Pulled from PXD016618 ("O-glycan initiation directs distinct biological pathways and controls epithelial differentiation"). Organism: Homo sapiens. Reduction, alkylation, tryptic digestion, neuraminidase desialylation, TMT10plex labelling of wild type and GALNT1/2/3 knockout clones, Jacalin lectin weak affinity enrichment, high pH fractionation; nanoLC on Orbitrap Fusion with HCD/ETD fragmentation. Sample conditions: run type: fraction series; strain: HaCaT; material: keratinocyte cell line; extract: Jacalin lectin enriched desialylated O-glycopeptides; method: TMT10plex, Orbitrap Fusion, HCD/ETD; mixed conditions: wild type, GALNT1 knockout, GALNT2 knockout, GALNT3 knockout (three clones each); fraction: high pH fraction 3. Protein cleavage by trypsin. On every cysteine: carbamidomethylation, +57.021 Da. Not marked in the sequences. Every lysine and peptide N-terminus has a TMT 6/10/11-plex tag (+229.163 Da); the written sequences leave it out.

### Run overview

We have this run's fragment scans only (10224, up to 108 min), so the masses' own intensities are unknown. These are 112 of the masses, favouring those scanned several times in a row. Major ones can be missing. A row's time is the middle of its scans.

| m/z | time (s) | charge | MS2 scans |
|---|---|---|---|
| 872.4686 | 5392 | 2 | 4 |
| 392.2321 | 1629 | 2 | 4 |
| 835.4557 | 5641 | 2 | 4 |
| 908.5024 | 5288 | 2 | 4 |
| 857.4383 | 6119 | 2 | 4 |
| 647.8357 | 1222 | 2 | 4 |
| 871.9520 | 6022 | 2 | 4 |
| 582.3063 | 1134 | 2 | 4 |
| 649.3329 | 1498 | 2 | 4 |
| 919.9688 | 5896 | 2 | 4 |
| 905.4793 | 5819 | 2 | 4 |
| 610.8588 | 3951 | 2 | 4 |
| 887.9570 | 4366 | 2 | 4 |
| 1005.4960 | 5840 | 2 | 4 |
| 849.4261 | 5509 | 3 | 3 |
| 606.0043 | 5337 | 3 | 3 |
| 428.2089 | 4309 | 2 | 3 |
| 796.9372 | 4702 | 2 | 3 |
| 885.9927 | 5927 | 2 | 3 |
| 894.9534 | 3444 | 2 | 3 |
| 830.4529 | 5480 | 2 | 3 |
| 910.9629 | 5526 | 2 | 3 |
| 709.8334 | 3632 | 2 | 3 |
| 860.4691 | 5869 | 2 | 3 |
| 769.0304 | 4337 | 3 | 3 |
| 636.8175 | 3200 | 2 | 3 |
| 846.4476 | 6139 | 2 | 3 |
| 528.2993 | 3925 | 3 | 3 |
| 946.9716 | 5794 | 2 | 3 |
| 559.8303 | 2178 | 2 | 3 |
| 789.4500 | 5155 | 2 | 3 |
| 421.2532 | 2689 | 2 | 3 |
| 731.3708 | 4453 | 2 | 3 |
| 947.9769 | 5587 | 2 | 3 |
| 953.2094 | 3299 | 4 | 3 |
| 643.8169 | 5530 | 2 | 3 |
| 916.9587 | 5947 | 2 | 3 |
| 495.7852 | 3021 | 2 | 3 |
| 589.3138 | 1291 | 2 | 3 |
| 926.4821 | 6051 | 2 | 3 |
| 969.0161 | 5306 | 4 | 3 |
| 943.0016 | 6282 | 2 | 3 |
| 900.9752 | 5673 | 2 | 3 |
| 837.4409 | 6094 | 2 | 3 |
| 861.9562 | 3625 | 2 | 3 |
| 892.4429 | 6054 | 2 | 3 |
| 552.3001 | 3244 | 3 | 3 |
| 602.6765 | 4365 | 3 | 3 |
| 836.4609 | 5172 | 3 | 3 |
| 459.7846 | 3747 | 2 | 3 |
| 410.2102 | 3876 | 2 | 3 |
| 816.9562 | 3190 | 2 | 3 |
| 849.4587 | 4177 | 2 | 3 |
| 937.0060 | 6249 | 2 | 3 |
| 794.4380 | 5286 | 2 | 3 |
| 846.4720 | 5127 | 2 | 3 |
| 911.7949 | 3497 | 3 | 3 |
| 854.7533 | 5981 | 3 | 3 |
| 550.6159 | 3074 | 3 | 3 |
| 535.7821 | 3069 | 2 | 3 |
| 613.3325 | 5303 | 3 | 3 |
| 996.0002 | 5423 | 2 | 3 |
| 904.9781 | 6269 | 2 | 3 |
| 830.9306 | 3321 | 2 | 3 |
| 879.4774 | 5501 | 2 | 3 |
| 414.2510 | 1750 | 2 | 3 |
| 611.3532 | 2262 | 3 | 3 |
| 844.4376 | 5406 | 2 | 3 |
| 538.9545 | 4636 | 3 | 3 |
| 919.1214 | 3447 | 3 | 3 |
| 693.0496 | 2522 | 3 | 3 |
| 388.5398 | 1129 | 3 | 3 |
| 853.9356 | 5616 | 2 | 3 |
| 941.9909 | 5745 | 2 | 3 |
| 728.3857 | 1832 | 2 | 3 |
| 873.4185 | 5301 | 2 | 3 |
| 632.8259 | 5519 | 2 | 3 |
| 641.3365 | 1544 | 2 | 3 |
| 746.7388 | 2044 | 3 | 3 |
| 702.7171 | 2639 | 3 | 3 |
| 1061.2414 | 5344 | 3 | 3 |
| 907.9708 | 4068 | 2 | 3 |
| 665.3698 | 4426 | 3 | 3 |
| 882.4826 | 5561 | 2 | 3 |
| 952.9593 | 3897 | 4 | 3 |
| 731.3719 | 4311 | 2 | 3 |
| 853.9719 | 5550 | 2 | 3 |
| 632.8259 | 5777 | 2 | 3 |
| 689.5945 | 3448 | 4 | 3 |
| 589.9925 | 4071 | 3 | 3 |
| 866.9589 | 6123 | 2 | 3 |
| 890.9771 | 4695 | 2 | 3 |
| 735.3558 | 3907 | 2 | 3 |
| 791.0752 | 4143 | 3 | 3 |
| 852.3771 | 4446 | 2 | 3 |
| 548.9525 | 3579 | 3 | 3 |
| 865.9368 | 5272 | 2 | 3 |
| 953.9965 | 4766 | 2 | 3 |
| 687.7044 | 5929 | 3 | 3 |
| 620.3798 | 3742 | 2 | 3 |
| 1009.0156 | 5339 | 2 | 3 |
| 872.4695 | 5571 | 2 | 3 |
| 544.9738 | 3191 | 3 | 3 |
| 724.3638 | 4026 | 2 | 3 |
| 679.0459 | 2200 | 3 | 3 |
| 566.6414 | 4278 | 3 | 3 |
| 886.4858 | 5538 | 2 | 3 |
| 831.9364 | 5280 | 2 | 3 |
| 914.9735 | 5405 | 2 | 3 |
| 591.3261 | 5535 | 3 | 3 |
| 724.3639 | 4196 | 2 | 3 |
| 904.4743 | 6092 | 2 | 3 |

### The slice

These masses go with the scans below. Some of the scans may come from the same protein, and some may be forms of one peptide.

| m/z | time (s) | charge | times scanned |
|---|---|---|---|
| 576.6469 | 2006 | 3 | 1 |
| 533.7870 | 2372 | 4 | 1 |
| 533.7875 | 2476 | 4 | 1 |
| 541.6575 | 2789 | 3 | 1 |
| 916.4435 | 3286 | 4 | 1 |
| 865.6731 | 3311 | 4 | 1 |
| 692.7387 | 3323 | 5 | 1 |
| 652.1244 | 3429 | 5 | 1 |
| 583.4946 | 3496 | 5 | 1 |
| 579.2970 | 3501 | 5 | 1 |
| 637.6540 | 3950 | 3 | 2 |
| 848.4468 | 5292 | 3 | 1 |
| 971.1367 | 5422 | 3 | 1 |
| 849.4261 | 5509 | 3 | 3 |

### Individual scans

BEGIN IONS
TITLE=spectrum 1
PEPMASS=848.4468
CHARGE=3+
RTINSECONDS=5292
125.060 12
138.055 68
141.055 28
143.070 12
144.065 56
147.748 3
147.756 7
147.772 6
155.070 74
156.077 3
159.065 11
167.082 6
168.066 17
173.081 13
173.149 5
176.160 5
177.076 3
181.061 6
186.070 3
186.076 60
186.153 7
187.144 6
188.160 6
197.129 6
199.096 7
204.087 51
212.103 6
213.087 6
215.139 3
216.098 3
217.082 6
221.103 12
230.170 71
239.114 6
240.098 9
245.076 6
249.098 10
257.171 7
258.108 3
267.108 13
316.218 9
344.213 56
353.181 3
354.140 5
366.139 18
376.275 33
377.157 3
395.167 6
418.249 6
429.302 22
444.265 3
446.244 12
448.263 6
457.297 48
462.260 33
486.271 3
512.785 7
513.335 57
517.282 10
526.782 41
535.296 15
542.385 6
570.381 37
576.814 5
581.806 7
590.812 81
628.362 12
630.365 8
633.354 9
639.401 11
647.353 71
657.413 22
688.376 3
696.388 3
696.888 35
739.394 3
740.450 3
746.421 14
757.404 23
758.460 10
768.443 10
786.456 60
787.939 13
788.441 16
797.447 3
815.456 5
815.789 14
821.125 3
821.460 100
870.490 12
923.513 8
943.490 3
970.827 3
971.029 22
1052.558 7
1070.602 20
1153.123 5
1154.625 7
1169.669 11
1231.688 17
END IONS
Rank 1: NLLSEHEQLVVT[+79.9663]LEDHK picked at isotope +1
ID confidence: firm, 99%
Lower-ranked matches: none in contention
Protein: Golgi integral membrane protein 4 (GOLIM4, O00461)
Interpreted peaks:
b(8)²⁺: 590.81
tag ion: 230.17
b(9)²⁺: 647.35
b(5): 786.46
y(2): 513.34
b(1): 344.21
b(2): 457.30
b(7)²⁺: 526.78
b(3): 570.38
b(10)²⁺: 696.89
b(6)²⁺: 462.26
y(1): 376.28
y(4): 757.40
b(4): 657.41
a(2): 429.30
b(12)-H3PO4²⁺+i: 788.44
parent-H3PO4³⁺+i: 815.79
b(11)²⁺: 746.42
int(EH): 267.11
b(12)-H3PO4²⁺: 787.94
y(5): 870.49
y(3): 628.36
b(4)-H2O: 639.40
int(EH-H2O): 249.10
b(5)-H2O: 768.44
a(5): 758.46
a(1): 316.22
int(EQ-H2O): 240.10
b(6): 923.51
b(8)-H2O²⁺: 581.81
y(2)²⁺: 257.17
b(7): 1052.56
int(EH-CO): 239.11
a(3): 542.39
int(ED): 245.08
int(HEQ): 395.17
int(SE): 217.08
parent-H3PO4³⁺: 815.46
int(SEH): 354.14
b(10)-NH3²⁺: 688.38
int(HEQ-H2O): 377.16
int(EQ): 258.11
y(4)-H2O: 739.39

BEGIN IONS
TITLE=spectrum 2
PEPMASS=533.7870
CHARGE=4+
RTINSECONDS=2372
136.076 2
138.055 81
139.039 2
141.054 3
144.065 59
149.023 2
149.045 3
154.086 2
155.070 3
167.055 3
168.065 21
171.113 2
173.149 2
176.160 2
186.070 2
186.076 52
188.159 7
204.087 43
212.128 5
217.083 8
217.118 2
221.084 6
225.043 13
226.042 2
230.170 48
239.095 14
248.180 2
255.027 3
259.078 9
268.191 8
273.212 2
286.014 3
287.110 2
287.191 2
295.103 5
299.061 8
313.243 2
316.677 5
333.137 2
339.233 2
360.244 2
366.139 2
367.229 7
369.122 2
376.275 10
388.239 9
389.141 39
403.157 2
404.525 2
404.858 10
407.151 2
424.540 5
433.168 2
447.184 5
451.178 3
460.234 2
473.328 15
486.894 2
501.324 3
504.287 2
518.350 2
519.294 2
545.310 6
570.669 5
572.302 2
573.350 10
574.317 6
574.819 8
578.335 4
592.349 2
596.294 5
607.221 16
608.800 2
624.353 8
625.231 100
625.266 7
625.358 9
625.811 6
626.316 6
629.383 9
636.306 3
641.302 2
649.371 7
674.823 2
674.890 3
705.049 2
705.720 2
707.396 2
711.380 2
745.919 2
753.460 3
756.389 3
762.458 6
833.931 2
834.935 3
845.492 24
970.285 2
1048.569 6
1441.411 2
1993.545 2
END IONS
Rank 1: HHQASETHNVIASDK
ID confidence: good, 90%
Lower-ranked matches: none in contention
Protein: Zinc transporter ZIP9 (SLC39A9, Q9NUM3)
Interpreted peaks:
tag ion: 230.17
y(1): 376.28
b(1): 367.23
y(4): 649.37
y(5): 762.46
b(3)²⁺: 316.68
b(9)³⁺: 424.54
y(3): 578.34
b(9)²⁺: 636.31
a(1): 339.23
b(2): 504.29
b(6)²⁺: 460.23
parent³⁺: 711.38

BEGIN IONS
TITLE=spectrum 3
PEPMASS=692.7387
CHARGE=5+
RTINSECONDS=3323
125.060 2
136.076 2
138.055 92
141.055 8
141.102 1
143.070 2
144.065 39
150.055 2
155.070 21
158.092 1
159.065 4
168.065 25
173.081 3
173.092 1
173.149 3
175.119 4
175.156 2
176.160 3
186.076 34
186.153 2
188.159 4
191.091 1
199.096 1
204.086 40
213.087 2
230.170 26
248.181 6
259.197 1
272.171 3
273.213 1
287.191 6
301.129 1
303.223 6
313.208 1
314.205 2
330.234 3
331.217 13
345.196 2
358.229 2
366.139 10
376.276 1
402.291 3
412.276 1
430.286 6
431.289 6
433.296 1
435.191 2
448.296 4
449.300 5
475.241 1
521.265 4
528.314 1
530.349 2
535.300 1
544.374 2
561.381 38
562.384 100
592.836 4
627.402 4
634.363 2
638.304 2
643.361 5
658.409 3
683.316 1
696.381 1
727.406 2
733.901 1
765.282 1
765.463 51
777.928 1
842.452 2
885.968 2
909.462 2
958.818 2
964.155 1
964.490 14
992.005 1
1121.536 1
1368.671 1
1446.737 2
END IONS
Rank 1: GAPNKEETPATESPDTGLYYHR + O-linked sugar of composition HexNAc2Hex1 (+568.212 Da) (site open)
ID confidence: good, 90%
Lower-ranked matches: none in contention
Protein: Nucleobindin-1 (NUCB1, Q02818)
Interpreted peaks:
oxonium HexNAc fragment: 138.06
oxonium HexNAc: 204.09
oxonium HexNAc fragment: 144.07
oxonium HexNAc-H2O: 186.08
tag ion: 230.17
oxonium HexNAc-2H2O: 168.07
Y0³⁺: 964.49
oxonium HexHexNAc: 366.14
b(1): 287.19
b(8)²⁺: 643.36
y(1): 175.12
b(7)²⁺: 592.84
a(2): 330.23
immonium Y: 136.08
b(2): 358.23
b(12)²⁺: 842.45
y(7): 909.46
b(10)²⁺: 727.41
int(PD): 213.09
b(13)²⁺: 885.97
y(4): 638.30
b(6)²⁺: 528.31
a(1): 259.20
b(15)²⁺: 992.01
y(9): 1121.54
y(3): 475.24
int(AT): 173.09
int(YH): 301.13
b(11)²⁺: 777.93
y(1)-NH3: 158.09

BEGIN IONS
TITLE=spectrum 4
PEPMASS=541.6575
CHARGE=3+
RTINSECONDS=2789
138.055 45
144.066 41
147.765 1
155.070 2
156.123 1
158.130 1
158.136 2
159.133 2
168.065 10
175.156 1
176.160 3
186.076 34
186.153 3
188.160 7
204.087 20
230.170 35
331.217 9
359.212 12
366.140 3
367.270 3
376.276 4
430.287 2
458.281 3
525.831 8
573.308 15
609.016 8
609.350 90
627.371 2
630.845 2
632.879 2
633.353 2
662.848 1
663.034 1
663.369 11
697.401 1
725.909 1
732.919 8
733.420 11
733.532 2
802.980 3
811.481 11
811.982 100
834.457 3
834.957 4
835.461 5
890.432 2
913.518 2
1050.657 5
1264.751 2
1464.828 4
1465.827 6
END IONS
Rank 1: EVDTSEKK
ID confidence: good, 90%
Lower-ranked matches: none in contention
Protein: Nucleobindin-1 (NUCB1, Q02818)
Interpreted peaks:
parent²⁺: 811.98
tag ion: 230.17
b(3): 573.31
b(1): 359.21
a(1): 331.22
y(5)²⁺: 525.83
y(5): 1050.66
y(1): 376.28
b(2): 458.28
y(2)²⁺: 367.27
y(2): 733.53
b(6): 890.43
y(7)²⁺: 632.88
a(2): 430.29
y(7): 1264.75

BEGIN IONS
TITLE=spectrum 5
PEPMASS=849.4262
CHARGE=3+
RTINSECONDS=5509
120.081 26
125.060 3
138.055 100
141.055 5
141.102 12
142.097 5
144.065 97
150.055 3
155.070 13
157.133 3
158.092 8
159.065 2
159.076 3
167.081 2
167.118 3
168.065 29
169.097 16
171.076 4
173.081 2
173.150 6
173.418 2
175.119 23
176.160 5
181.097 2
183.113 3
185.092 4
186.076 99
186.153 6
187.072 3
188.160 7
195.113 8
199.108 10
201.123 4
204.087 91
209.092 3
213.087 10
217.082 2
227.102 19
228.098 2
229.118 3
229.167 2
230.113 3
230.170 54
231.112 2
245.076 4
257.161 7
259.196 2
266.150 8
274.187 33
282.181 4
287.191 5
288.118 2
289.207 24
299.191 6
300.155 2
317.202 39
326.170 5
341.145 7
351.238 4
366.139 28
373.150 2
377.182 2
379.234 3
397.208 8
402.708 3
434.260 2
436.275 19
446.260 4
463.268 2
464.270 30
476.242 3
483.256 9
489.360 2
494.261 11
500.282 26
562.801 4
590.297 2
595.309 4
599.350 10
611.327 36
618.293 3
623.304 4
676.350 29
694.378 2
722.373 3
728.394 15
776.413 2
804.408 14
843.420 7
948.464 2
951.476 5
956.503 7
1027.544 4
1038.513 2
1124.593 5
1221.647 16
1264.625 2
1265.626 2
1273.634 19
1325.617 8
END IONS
Rank 1: SFPDQFSTGEPPALDEVPEVR
ID confidence: firm, 99%
Lower-ranked matches: none in contention
Protein: Carboxypeptidase D (CPD, O75976)
Interpreted peaks:
tag ion: 230.17
b(1): 317.20
y(11)²⁺: 611.33
y(2): 274.19
b(2): 464.27
b(4): 676.35
y(4): 500.28
immonium F: 120.08
a(1): 289.21
y(1): 175.12
a(2): 436.28
parent²⁺: 1273.63
y(11): 1221.65
y(6): 728.39
b(5): 804.41
int(PPALD): 494.26
y(5): 599.35
y(4)-NH3: 483.26
b(10): 1325.62
int(PPA): 266.15
y(1)-NH3: 158.09
int(PALD): 397.21
int(PDQ): 341.15
y(7): 843.42
y(2)-NH3: 257.16
y(8): 956.50
b(6): 951.48
int(EVP): 326.17
y(10): 1124.59
b(2)-H2O: 446.26
int(PPALDE): 623.30
y(10)²⁺: 562.80
y(9): 1027.54
int(PAL): 282.18
int(PPAL): 379.23
b(7): 1038.51
a(5): 776.41
int(ALD): 300.16
int(TGE): 288.12

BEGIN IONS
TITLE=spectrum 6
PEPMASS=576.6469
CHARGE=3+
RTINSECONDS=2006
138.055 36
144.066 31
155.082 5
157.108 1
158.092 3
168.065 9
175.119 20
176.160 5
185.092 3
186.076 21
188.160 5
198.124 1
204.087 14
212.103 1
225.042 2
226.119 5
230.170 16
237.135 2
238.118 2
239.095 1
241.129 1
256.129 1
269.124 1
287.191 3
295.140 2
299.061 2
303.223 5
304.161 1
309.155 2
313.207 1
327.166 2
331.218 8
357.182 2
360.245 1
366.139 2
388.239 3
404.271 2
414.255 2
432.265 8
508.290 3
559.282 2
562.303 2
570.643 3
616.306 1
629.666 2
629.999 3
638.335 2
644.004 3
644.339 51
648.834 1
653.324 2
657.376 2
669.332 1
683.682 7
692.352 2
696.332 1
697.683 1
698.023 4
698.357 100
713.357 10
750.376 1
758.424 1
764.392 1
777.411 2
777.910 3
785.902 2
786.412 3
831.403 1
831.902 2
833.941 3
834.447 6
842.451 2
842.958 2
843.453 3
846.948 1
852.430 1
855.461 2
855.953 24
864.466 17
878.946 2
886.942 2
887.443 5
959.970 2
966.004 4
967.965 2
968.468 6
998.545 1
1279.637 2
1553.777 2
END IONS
Rank 1: TTPQTTRPGPGTER
ID confidence: firm, 99%
Lower-ranked matches: none in contention
Protein: Cadherin EGF LAG seven-pass G-type receptor 1 (CELSR1, Q9NYQ6)
Interpreted peaks:
y(1): 175.12
parent²⁺: 864.47
tag ion: 230.17
y(7): 713.36
b(2): 432.27
b(1): 331.22
a(1): 303.22
parent-H2O³⁺: 570.64
b(7)²⁺: 508.29
y(1)-NH3: 158.09
b(13)²⁺+i: 777.91
b(13)²⁺: 777.41
b(4): 657.38
a(2): 404.27
y(5): 559.28
b(6)-NH3: 842.45
b(2)-H2O: 414.26
y(12)-NH3: 1279.64
y(7)²⁺: 357.18
y(2): 304.16
y(7)-NH3: 696.33
y(12)²⁺: 648.83
y(1)-H2O: 157.11
y(8)-NH3: 852.43
y(6): 616.31
b(5): 758.42
b(7)-NH3: 998.55

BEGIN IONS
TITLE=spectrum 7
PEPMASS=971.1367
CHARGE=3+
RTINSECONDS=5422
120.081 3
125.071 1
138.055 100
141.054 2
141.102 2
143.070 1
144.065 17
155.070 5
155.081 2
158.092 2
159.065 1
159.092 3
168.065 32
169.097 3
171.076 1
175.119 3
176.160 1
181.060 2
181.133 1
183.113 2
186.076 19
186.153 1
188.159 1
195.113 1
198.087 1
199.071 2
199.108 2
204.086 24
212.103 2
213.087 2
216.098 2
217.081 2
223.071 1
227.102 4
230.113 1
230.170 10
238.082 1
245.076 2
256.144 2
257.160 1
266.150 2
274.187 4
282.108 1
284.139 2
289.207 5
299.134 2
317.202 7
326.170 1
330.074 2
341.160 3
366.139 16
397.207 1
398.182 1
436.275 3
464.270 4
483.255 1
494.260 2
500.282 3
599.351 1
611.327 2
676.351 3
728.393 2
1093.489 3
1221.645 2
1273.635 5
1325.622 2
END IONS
Rank 1: SFPDQFSTGEPPALDEVPEVR plus O-linked sugar of composition HexNAc1Hex1 (+365.132 Da), site not determined
ID confidence: good, 90%
Lower-ranked matches: none in contention
Protein: Carboxypeptidase D (CPD, O75976)
Interpreted peaks:
oxonium HexNAc fragment: 138.06
oxonium HexNAc-2H2O: 168.07
oxonium HexNAc: 204.09
oxonium HexNAc-H2O: 186.08
oxonium HexNAc fragment: 144.07
oxonium HexHexNAc: 366.14
tag ion: 230.17
b(1): 317.20
a(1): 289.21
Y0²⁺: 1273.64
y(2): 274.19
b(2): 464.27
int(EP): 227.10
b(4): 676.35
y(4): 500.28
y(1): 175.12
a(2): 436.28
immonium F: 120.08
int(PA): 169.10
y(11)²⁺: 611.33
int(PD): 213.09
int(EP-CO): 199.11
y(6): 728.39
y(11): 1221.65
b(10): 1325.62
int(PPA): 266.15
int(DE-CO): 217.08
int(DE): 245.08
int(PA-CO): 141.10
int(PPALD): 494.26
y(1)-NH3: 158.09
int(EVP): 326.17
y(2)-NH3: 257.16
y(5): 599.35
int(PALD): 397.21
y(4)-NH3: 483.26
int(PP): 195.11

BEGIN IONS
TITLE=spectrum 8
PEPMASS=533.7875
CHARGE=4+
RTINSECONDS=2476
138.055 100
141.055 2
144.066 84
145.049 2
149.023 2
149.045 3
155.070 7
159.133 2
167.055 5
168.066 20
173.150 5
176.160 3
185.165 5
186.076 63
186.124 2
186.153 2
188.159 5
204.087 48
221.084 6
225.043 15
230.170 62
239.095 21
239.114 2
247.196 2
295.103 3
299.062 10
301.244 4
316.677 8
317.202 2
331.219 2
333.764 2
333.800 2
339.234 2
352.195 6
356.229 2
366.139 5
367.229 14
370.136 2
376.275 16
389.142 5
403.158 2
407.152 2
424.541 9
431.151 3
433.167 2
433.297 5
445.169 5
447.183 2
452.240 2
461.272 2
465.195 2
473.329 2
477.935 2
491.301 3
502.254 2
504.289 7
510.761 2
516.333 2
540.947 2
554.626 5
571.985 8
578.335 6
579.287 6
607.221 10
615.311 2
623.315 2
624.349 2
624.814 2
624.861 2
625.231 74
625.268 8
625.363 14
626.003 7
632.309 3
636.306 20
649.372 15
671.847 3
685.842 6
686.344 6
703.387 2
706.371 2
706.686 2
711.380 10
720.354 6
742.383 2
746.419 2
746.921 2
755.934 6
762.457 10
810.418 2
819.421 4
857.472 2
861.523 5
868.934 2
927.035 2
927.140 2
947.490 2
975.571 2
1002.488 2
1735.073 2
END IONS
Same precursor as scan 2, but 2 min later. Recurring here: that scan's b(2), b(3)²⁺, b(9)²⁺, b(9)³⁺, y(1), y(3), y(4) and y(5).
Rank 1: HHQASETHNVIASDK
ID confidence: firm, 99%
Lower-ranked matches: none in contention
Protein: Zinc transporter ZIP9 (SLC39A9, Q9NUM3)
Interpreted peaks:
tag ion: 230.17
b(9)²⁺: 636.31
y(1): 376.28
y(4): 649.37
b(1): 367.23
parent³⁺: 711.38
y(5): 762.46
b(9)³⁺: 424.54
b(3)²⁺: 316.68
b(2): 504.29
b(4)²⁺: 352.20
b(10)²⁺+i: 686.34
y(3): 578.34
b(8)²⁺: 579.29
b(10)²⁺: 685.84
y(6): 861.52
y(2): 491.30
b(4): 703.39
y(11)-H2O²⁺: 706.37
b(7)-H2O: 1002.49
a(1): 339.23
b(7)²⁺: 510.76
b(11)²⁺: 742.38
y(7): 975.57

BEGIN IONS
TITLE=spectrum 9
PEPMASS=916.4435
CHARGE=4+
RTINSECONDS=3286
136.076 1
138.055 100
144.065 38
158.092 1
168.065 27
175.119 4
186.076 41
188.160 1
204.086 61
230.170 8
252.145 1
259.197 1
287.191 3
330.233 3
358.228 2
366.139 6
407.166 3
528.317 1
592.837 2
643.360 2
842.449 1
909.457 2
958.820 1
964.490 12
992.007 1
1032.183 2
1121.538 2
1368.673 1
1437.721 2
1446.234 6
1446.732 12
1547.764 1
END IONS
Rank 1: GAPNKEETPATESPDTGLYYHR, carrying O-linked sugar of composition HexNAc3Hex1 (+771.291 Da) at an undetermined site
ID confidence: good, 90%
Lower-ranked matches: none in contention
Protein: Nucleobindin-1 (NUCB1, Q02818)
Interpreted peaks:
oxonium HexNAc fragment: 138.06
oxonium HexNAc: 204.09
oxonium HexNAc-H2O: 186.08
oxonium HexNAc fragment: 144.07
oxonium HexNAc-2H2O: 168.07
Y0²⁺+i: 1446.73
Y0³⁺: 964.49
tag ion: 230.17
Y0²⁺: 1446.23
oxonium HexHexNAc: 366.14
y(1): 175.12
b(1): 287.19
a(2): 330.23
y(7): 909.46
b(2): 358.23
y(9): 1121.54
Y1³⁺: 1032.18
b(7)²⁺: 592.84
b(8)²⁺: 643.36
Y1²⁺: 1547.76
b(15)²⁺: 992.01
a(1): 259.20
immonium Y: 136.08
b(6)²⁺: 528.32
b(12)²⁺: 842.45
y(1)-NH3: 158.09

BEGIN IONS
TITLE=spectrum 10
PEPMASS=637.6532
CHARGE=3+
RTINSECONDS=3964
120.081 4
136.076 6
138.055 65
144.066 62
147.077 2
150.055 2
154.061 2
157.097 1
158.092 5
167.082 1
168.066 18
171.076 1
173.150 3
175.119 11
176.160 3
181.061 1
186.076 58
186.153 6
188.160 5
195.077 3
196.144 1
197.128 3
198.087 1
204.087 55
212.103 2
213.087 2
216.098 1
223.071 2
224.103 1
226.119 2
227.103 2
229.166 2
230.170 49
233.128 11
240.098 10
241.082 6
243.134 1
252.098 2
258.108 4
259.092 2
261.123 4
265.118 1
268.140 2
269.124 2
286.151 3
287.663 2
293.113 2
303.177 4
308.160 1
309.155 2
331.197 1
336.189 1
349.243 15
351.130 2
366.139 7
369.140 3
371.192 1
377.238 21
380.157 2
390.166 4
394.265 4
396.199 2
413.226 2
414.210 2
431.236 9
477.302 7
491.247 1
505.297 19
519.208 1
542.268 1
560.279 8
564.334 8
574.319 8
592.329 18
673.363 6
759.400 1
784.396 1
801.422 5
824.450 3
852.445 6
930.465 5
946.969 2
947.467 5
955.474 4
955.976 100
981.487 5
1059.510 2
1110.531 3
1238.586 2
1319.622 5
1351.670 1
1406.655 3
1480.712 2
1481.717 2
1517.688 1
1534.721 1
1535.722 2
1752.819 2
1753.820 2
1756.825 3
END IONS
Rank 1: FQSPYEEQLEQQR
ID confidence: firm, 99%
Lower-ranked matches: none in contention
Protein: Golgi integral membrane protein 4 (GOLIM4, O00461)
Interpreted peaks:
parent²⁺: 955.98
tag ion: 230.17
b(1): 377.24
b(2): 505.30
b(3): 592.33
a(1): 349.24
y(1): 175.12
y(3): 431.24
y(4): 560.28
b(3)-H2O: 574.32
a(3): 564.33
a(2): 477.30
immonium Y: 136.08
y(5): 673.36
b(5): 852.45
y(10): 1319.62
b(6): 981.49
y(6): 801.42
y(1)-NH3: 158.09
y(7): 930.47
y(2): 303.18
int(PYE): 390.17
immonium F: 120.08
b(7): 1110.53
y(11): 1406.66
y(2)-NH3: 286.15
a(5): 824.45
y(8): 1059.51
y(3)-H2O: 413.23
y(3)-NH3: 414.21
b(10)+i: 1481.72
y(12)+i: 1535.72
b(8): 1238.59
b(10): 1480.71
y(12): 1534.72
y(6)-NH3: 784.40
int(EQL): 371.19
int(PYEE): 519.21
y(12)-NH3: 1517.69
y(4)-H2O: 542.27
b(9): 1351.67

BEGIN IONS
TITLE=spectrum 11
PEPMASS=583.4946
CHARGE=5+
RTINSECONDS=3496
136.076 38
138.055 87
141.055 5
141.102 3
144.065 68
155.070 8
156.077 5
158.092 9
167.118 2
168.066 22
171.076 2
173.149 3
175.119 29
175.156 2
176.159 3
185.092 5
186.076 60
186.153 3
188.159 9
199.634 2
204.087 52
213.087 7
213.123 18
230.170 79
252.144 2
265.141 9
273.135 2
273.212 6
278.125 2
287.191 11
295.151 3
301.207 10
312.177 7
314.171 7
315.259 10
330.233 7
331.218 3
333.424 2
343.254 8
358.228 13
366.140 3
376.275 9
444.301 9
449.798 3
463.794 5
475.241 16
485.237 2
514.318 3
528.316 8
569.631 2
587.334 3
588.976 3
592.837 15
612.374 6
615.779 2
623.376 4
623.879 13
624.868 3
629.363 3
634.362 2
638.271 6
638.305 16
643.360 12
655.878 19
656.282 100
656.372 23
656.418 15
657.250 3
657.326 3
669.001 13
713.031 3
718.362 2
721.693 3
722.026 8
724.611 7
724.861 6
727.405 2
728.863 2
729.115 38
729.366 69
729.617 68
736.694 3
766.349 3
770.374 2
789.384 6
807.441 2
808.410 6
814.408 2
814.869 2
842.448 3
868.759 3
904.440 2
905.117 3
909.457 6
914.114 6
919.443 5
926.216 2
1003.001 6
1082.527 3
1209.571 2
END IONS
Rank 1: GAPNKEETPATESPDTGLYYHR plus a sodium ion in place of a proton (+21.982 Da), site not determined
ID confidence: good, 90%
Lower-ranked matches: none in contention
Protein: Nucleobindin-1 (NUCB1, Q02818)
Interpreted peaks:
tag ion: 230.17
parent⁴⁺+i: 729.37
parent⁴⁺+2i: 729.62
immonium Y: 136.08
parent⁴⁺: 729.12
y(1): 175.12
y(3): 475.24
y(4): 638.31
b(7)²⁺: 592.84
b(2): 358.23
b(8)²⁺: 643.36
b(1): 287.19
y(1)-NH3: 158.09
b(6)²⁺: 528.32
y(2): 312.18
a(2): 330.23
y(6): 808.41
b(15)²⁺: 1003.00
y(7): 909.46
b(5)²⁺: 463.79
b(12)²⁺: 842.45
y(13)²⁺: 766.35
y(2)-NH3: 295.15
y(14)²⁺: 814.87
b(10)²⁺: 727.41
y(10)²⁺: 615.78

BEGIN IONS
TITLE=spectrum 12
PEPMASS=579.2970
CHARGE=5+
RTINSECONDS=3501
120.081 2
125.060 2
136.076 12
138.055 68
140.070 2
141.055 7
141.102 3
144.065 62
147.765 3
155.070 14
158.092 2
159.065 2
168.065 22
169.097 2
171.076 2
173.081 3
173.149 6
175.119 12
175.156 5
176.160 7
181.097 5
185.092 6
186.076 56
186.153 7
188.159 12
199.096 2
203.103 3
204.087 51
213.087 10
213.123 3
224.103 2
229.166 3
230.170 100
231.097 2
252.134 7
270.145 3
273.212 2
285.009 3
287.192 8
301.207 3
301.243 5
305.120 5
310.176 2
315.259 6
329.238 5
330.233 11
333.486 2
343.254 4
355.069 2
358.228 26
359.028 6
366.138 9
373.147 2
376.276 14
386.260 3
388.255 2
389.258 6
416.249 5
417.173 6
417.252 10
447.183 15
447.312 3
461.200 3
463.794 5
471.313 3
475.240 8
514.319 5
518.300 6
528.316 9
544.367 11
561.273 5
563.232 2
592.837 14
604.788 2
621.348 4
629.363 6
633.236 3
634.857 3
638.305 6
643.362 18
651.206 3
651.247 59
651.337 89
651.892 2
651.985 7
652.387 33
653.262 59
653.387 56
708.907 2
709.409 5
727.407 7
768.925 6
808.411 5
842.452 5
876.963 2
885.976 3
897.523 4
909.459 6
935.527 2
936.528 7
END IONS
Rank 1: GAPNKEETPATESPDTGLYYHR picked at isotope +1
ID confidence: firm, 99%
Lower-ranked matches: none in contention
Protein: Nucleobindin-1 (NUCB1, Q02818)
Interpreted peaks:
tag ion: 230.17
b(2): 358.23
b(8)²⁺: 643.36
b(7)²⁺: 592.84
immonium Y: 136.08
y(1): 175.12
a(2): 330.23
b(6)²⁺: 528.32
b(1): 287.19
y(3): 475.24
b(10)²⁺: 727.41
b(11)-H2O²⁺: 768.93
y(4): 638.31
y(7): 909.46
y(6): 808.41
b(5)²⁺: 463.79
y(9)²⁺: 561.27
b(12)²⁺: 842.45
b(13)²⁺: 885.98
y(6)³⁺: 270.15
b(13)-H2O²⁺: 876.96
y(10)²⁺: 604.79
y(1)-NH3: 158.09

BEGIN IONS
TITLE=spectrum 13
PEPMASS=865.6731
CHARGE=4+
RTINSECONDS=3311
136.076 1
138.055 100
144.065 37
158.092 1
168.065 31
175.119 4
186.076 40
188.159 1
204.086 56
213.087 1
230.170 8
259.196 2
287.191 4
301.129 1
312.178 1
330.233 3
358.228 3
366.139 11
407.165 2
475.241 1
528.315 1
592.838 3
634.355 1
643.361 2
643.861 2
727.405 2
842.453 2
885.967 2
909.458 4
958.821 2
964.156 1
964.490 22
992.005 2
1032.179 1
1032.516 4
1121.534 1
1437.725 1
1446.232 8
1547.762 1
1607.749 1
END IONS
Rank 1: GAPNKEETPATESPDTGLYYHR + O-linked sugar of composition HexNAc2Hex1 (+568.212 Da) (site open)
ID confidence: good, 90%
Lower-ranked matches: none in contention
Protein: Nucleobindin-1 (NUCB1, Q02818)
Interpreted peaks:
oxonium HexNAc fragment: 138.06
oxonium HexNAc: 204.09
oxonium HexNAc-H2O: 186.08
oxonium HexNAc fragment: 144.07
oxonium HexNAc-2H2O: 168.07
Y0³⁺: 964.49
oxonium HexHexNAc: 366.14
Y0²⁺: 1446.23
tag ion: 230.17
b(1): 287.19
y(1): 175.12
y(7): 909.46
Y1³⁺+i: 1032.52
a(2): 330.23
b(2): 358.23
b(7)²⁺: 592.84
a(1): 259.20
b(13)²⁺: 885.97
b(8)²⁺+i: 643.86
b(8)²⁺: 643.36
b(12)²⁺: 842.45
b(10)²⁺: 727.41
b(15)²⁺: 992.01
immonium Y: 136.08
Y1²⁺: 1547.76
Y1³⁺: 1032.18
b(6)²⁺: 528.32
int(YH): 301.13
int(PD): 213.09
y(3): 475.24
y(9): 1121.53
b(8)-H2O²⁺: 634.36
y(1)-NH3: 158.09
y(2): 312.18

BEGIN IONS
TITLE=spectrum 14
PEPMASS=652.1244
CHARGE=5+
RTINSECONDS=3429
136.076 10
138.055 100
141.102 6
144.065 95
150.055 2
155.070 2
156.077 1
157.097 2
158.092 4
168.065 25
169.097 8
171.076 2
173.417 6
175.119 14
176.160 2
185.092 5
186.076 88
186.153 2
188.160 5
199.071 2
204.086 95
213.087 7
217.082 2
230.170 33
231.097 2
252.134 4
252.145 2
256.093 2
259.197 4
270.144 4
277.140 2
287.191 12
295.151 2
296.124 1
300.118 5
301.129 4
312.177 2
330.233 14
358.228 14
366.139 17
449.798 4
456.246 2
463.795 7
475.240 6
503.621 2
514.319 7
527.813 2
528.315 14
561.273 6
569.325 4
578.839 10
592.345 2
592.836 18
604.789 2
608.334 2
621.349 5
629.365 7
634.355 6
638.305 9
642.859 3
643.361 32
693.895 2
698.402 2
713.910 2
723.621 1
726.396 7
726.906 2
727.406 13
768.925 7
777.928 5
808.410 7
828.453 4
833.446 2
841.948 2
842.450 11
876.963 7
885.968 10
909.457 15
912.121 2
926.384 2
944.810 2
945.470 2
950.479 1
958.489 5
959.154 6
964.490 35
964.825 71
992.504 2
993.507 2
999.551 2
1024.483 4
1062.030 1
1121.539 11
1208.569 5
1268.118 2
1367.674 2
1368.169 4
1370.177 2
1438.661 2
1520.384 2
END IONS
Rank 1: GAPNKEETPATESPDTGLYYHR with O-linked sugar of composition HexNAc1Hex1 (+365.132 Da); the site is not settled
ID confidence: good, 90%
Lower-ranked matches: none in contention
Protein: Nucleobindin-1 (NUCB1, Q02818)
Interpreted peaks:
oxonium HexNAc fragment: 138.06
oxonium HexNAc: 204.09
oxonium HexNAc fragment: 144.07
oxonium HexNAc-H2O: 186.08
Y0³⁺+i: 964.83
Y0³⁺: 964.49
tag ion: 230.17
b(8)²⁺: 643.36
oxonium HexNAc-2H2O: 168.07
b(7)²⁺: 592.84
oxonium HexHexNAc: 366.14
y(7): 909.46
y(1): 175.12
b(2): 358.23
a(2): 330.23
b(6)²⁺: 528.32
b(10)²⁺: 727.41
b(1): 287.19
y(9): 1121.54
b(12)²⁺: 842.45
immonium Y: 136.08
b(13)²⁺: 885.97
y(4): 638.31
int(AP): 169.10
int(PD): 213.09
b(5)²⁺: 463.80
b(11)-H2O²⁺: 768.93
y(6): 808.41
b(13)-H2O²⁺: 876.96
y(9)²⁺: 561.27
b(8)-H2O²⁺: 634.36
y(3): 475.24
int(AP-CO): 141.10
int(SP): 185.09
b(11)²⁺: 777.93
int(SPD): 300.12
y(10): 1208.57
int(YH): 301.13
a(1): 259.20
y(1)-NH3: 158.09
b(4): 569.33
y(8): 1024.48
y(6)³⁺: 270.14
b(12)-H2O²⁺: 833.45
y(2): 312.18
int(ES): 217.08
y(10)²⁺: 604.79
y(2)-NH3: 295.15
int(ES-H2O): 199.07
int(SP-CO): 157.10
y(12): 1438.66
int(ET): 231.10
int(PNKE): 698.40
b(17)-H2O²⁺: 1062.03
Y0⁴⁺: 723.62

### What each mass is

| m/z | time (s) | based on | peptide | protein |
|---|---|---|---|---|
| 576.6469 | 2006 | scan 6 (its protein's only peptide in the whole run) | TTPQTTRPGPGTER | CELSR1 (rests on one peptide) |
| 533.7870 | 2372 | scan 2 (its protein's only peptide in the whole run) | HHQASETHNVIASDK | SLC39A9 (rests on one peptide) |
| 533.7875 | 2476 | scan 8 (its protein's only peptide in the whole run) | HHQASETHNVIASDK | SLC39A9 (rests on one peptide) |
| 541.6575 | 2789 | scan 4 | EVDTSEKK | NUCB1 |
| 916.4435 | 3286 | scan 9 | GAPNKEETPATESPDTGLYYHR and O-linked sugar of composition HexNAc3Hex1 (+771.291 Da), position not fixed by the fragments | NUCB1 |
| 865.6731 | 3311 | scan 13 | GAPNKEETPATESPDTGLYYHR and O-linked sugar of composition HexNAc2Hex1 (+568.212 Da), position not fixed by the fragments | NUCB1 |
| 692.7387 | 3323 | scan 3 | GAPNKEETPATESPDTGLYYHR with O-linked sugar of composition HexNAc2Hex1 (+568.212 Da) (unlocalised) | NUCB1 |
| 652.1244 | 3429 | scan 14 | GAPNKEETPATESPDTGLYYHR with O-linked sugar of composition HexNAc1Hex1 (+365.132 Da) (unlocalised) | NUCB1 |
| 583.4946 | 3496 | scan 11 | GAPNKEETPATESPDTGLYYHR with a sodium ion in place of a proton (+21.982 Da) (unlocalised) | NUCB1 |
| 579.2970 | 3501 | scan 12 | GAPNKEETPATESPDTGLYYHR picked at isotope +1 | NUCB1 |
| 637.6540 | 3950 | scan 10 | FQSPYEEQLEQQR | GOLIM4 |
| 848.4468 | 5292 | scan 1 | NLLSEHEQLVVT[+79.9663]LEDHK picked at isotope +1 | GOLIM4 |
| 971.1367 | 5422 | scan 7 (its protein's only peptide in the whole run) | SFPDQFSTGEPPALDEVPEVR with O-linked sugar of composition HexNAc1Hex1 (+365.132 Da) (unlocalised) | CPD (rests on one peptide) |
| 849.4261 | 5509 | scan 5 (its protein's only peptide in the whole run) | SFPDQFSTGEPPALDEVPEVR | CPD (rests on one peptide) |

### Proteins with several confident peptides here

- Scans 1 and 10: 2 peptides of Golgi integral membrane protein 4 (GOLIM4, O00461). These scans cover residues 205-221 and 403-415 of its 696 residues.
- Scans 3, 4, 9, 11, 12, 13 and 14: 2 peptides of Nucleobindin-1 (NUCB1, Q02818). These scans cover residues 32-53 and 440-447 of its 461 residues.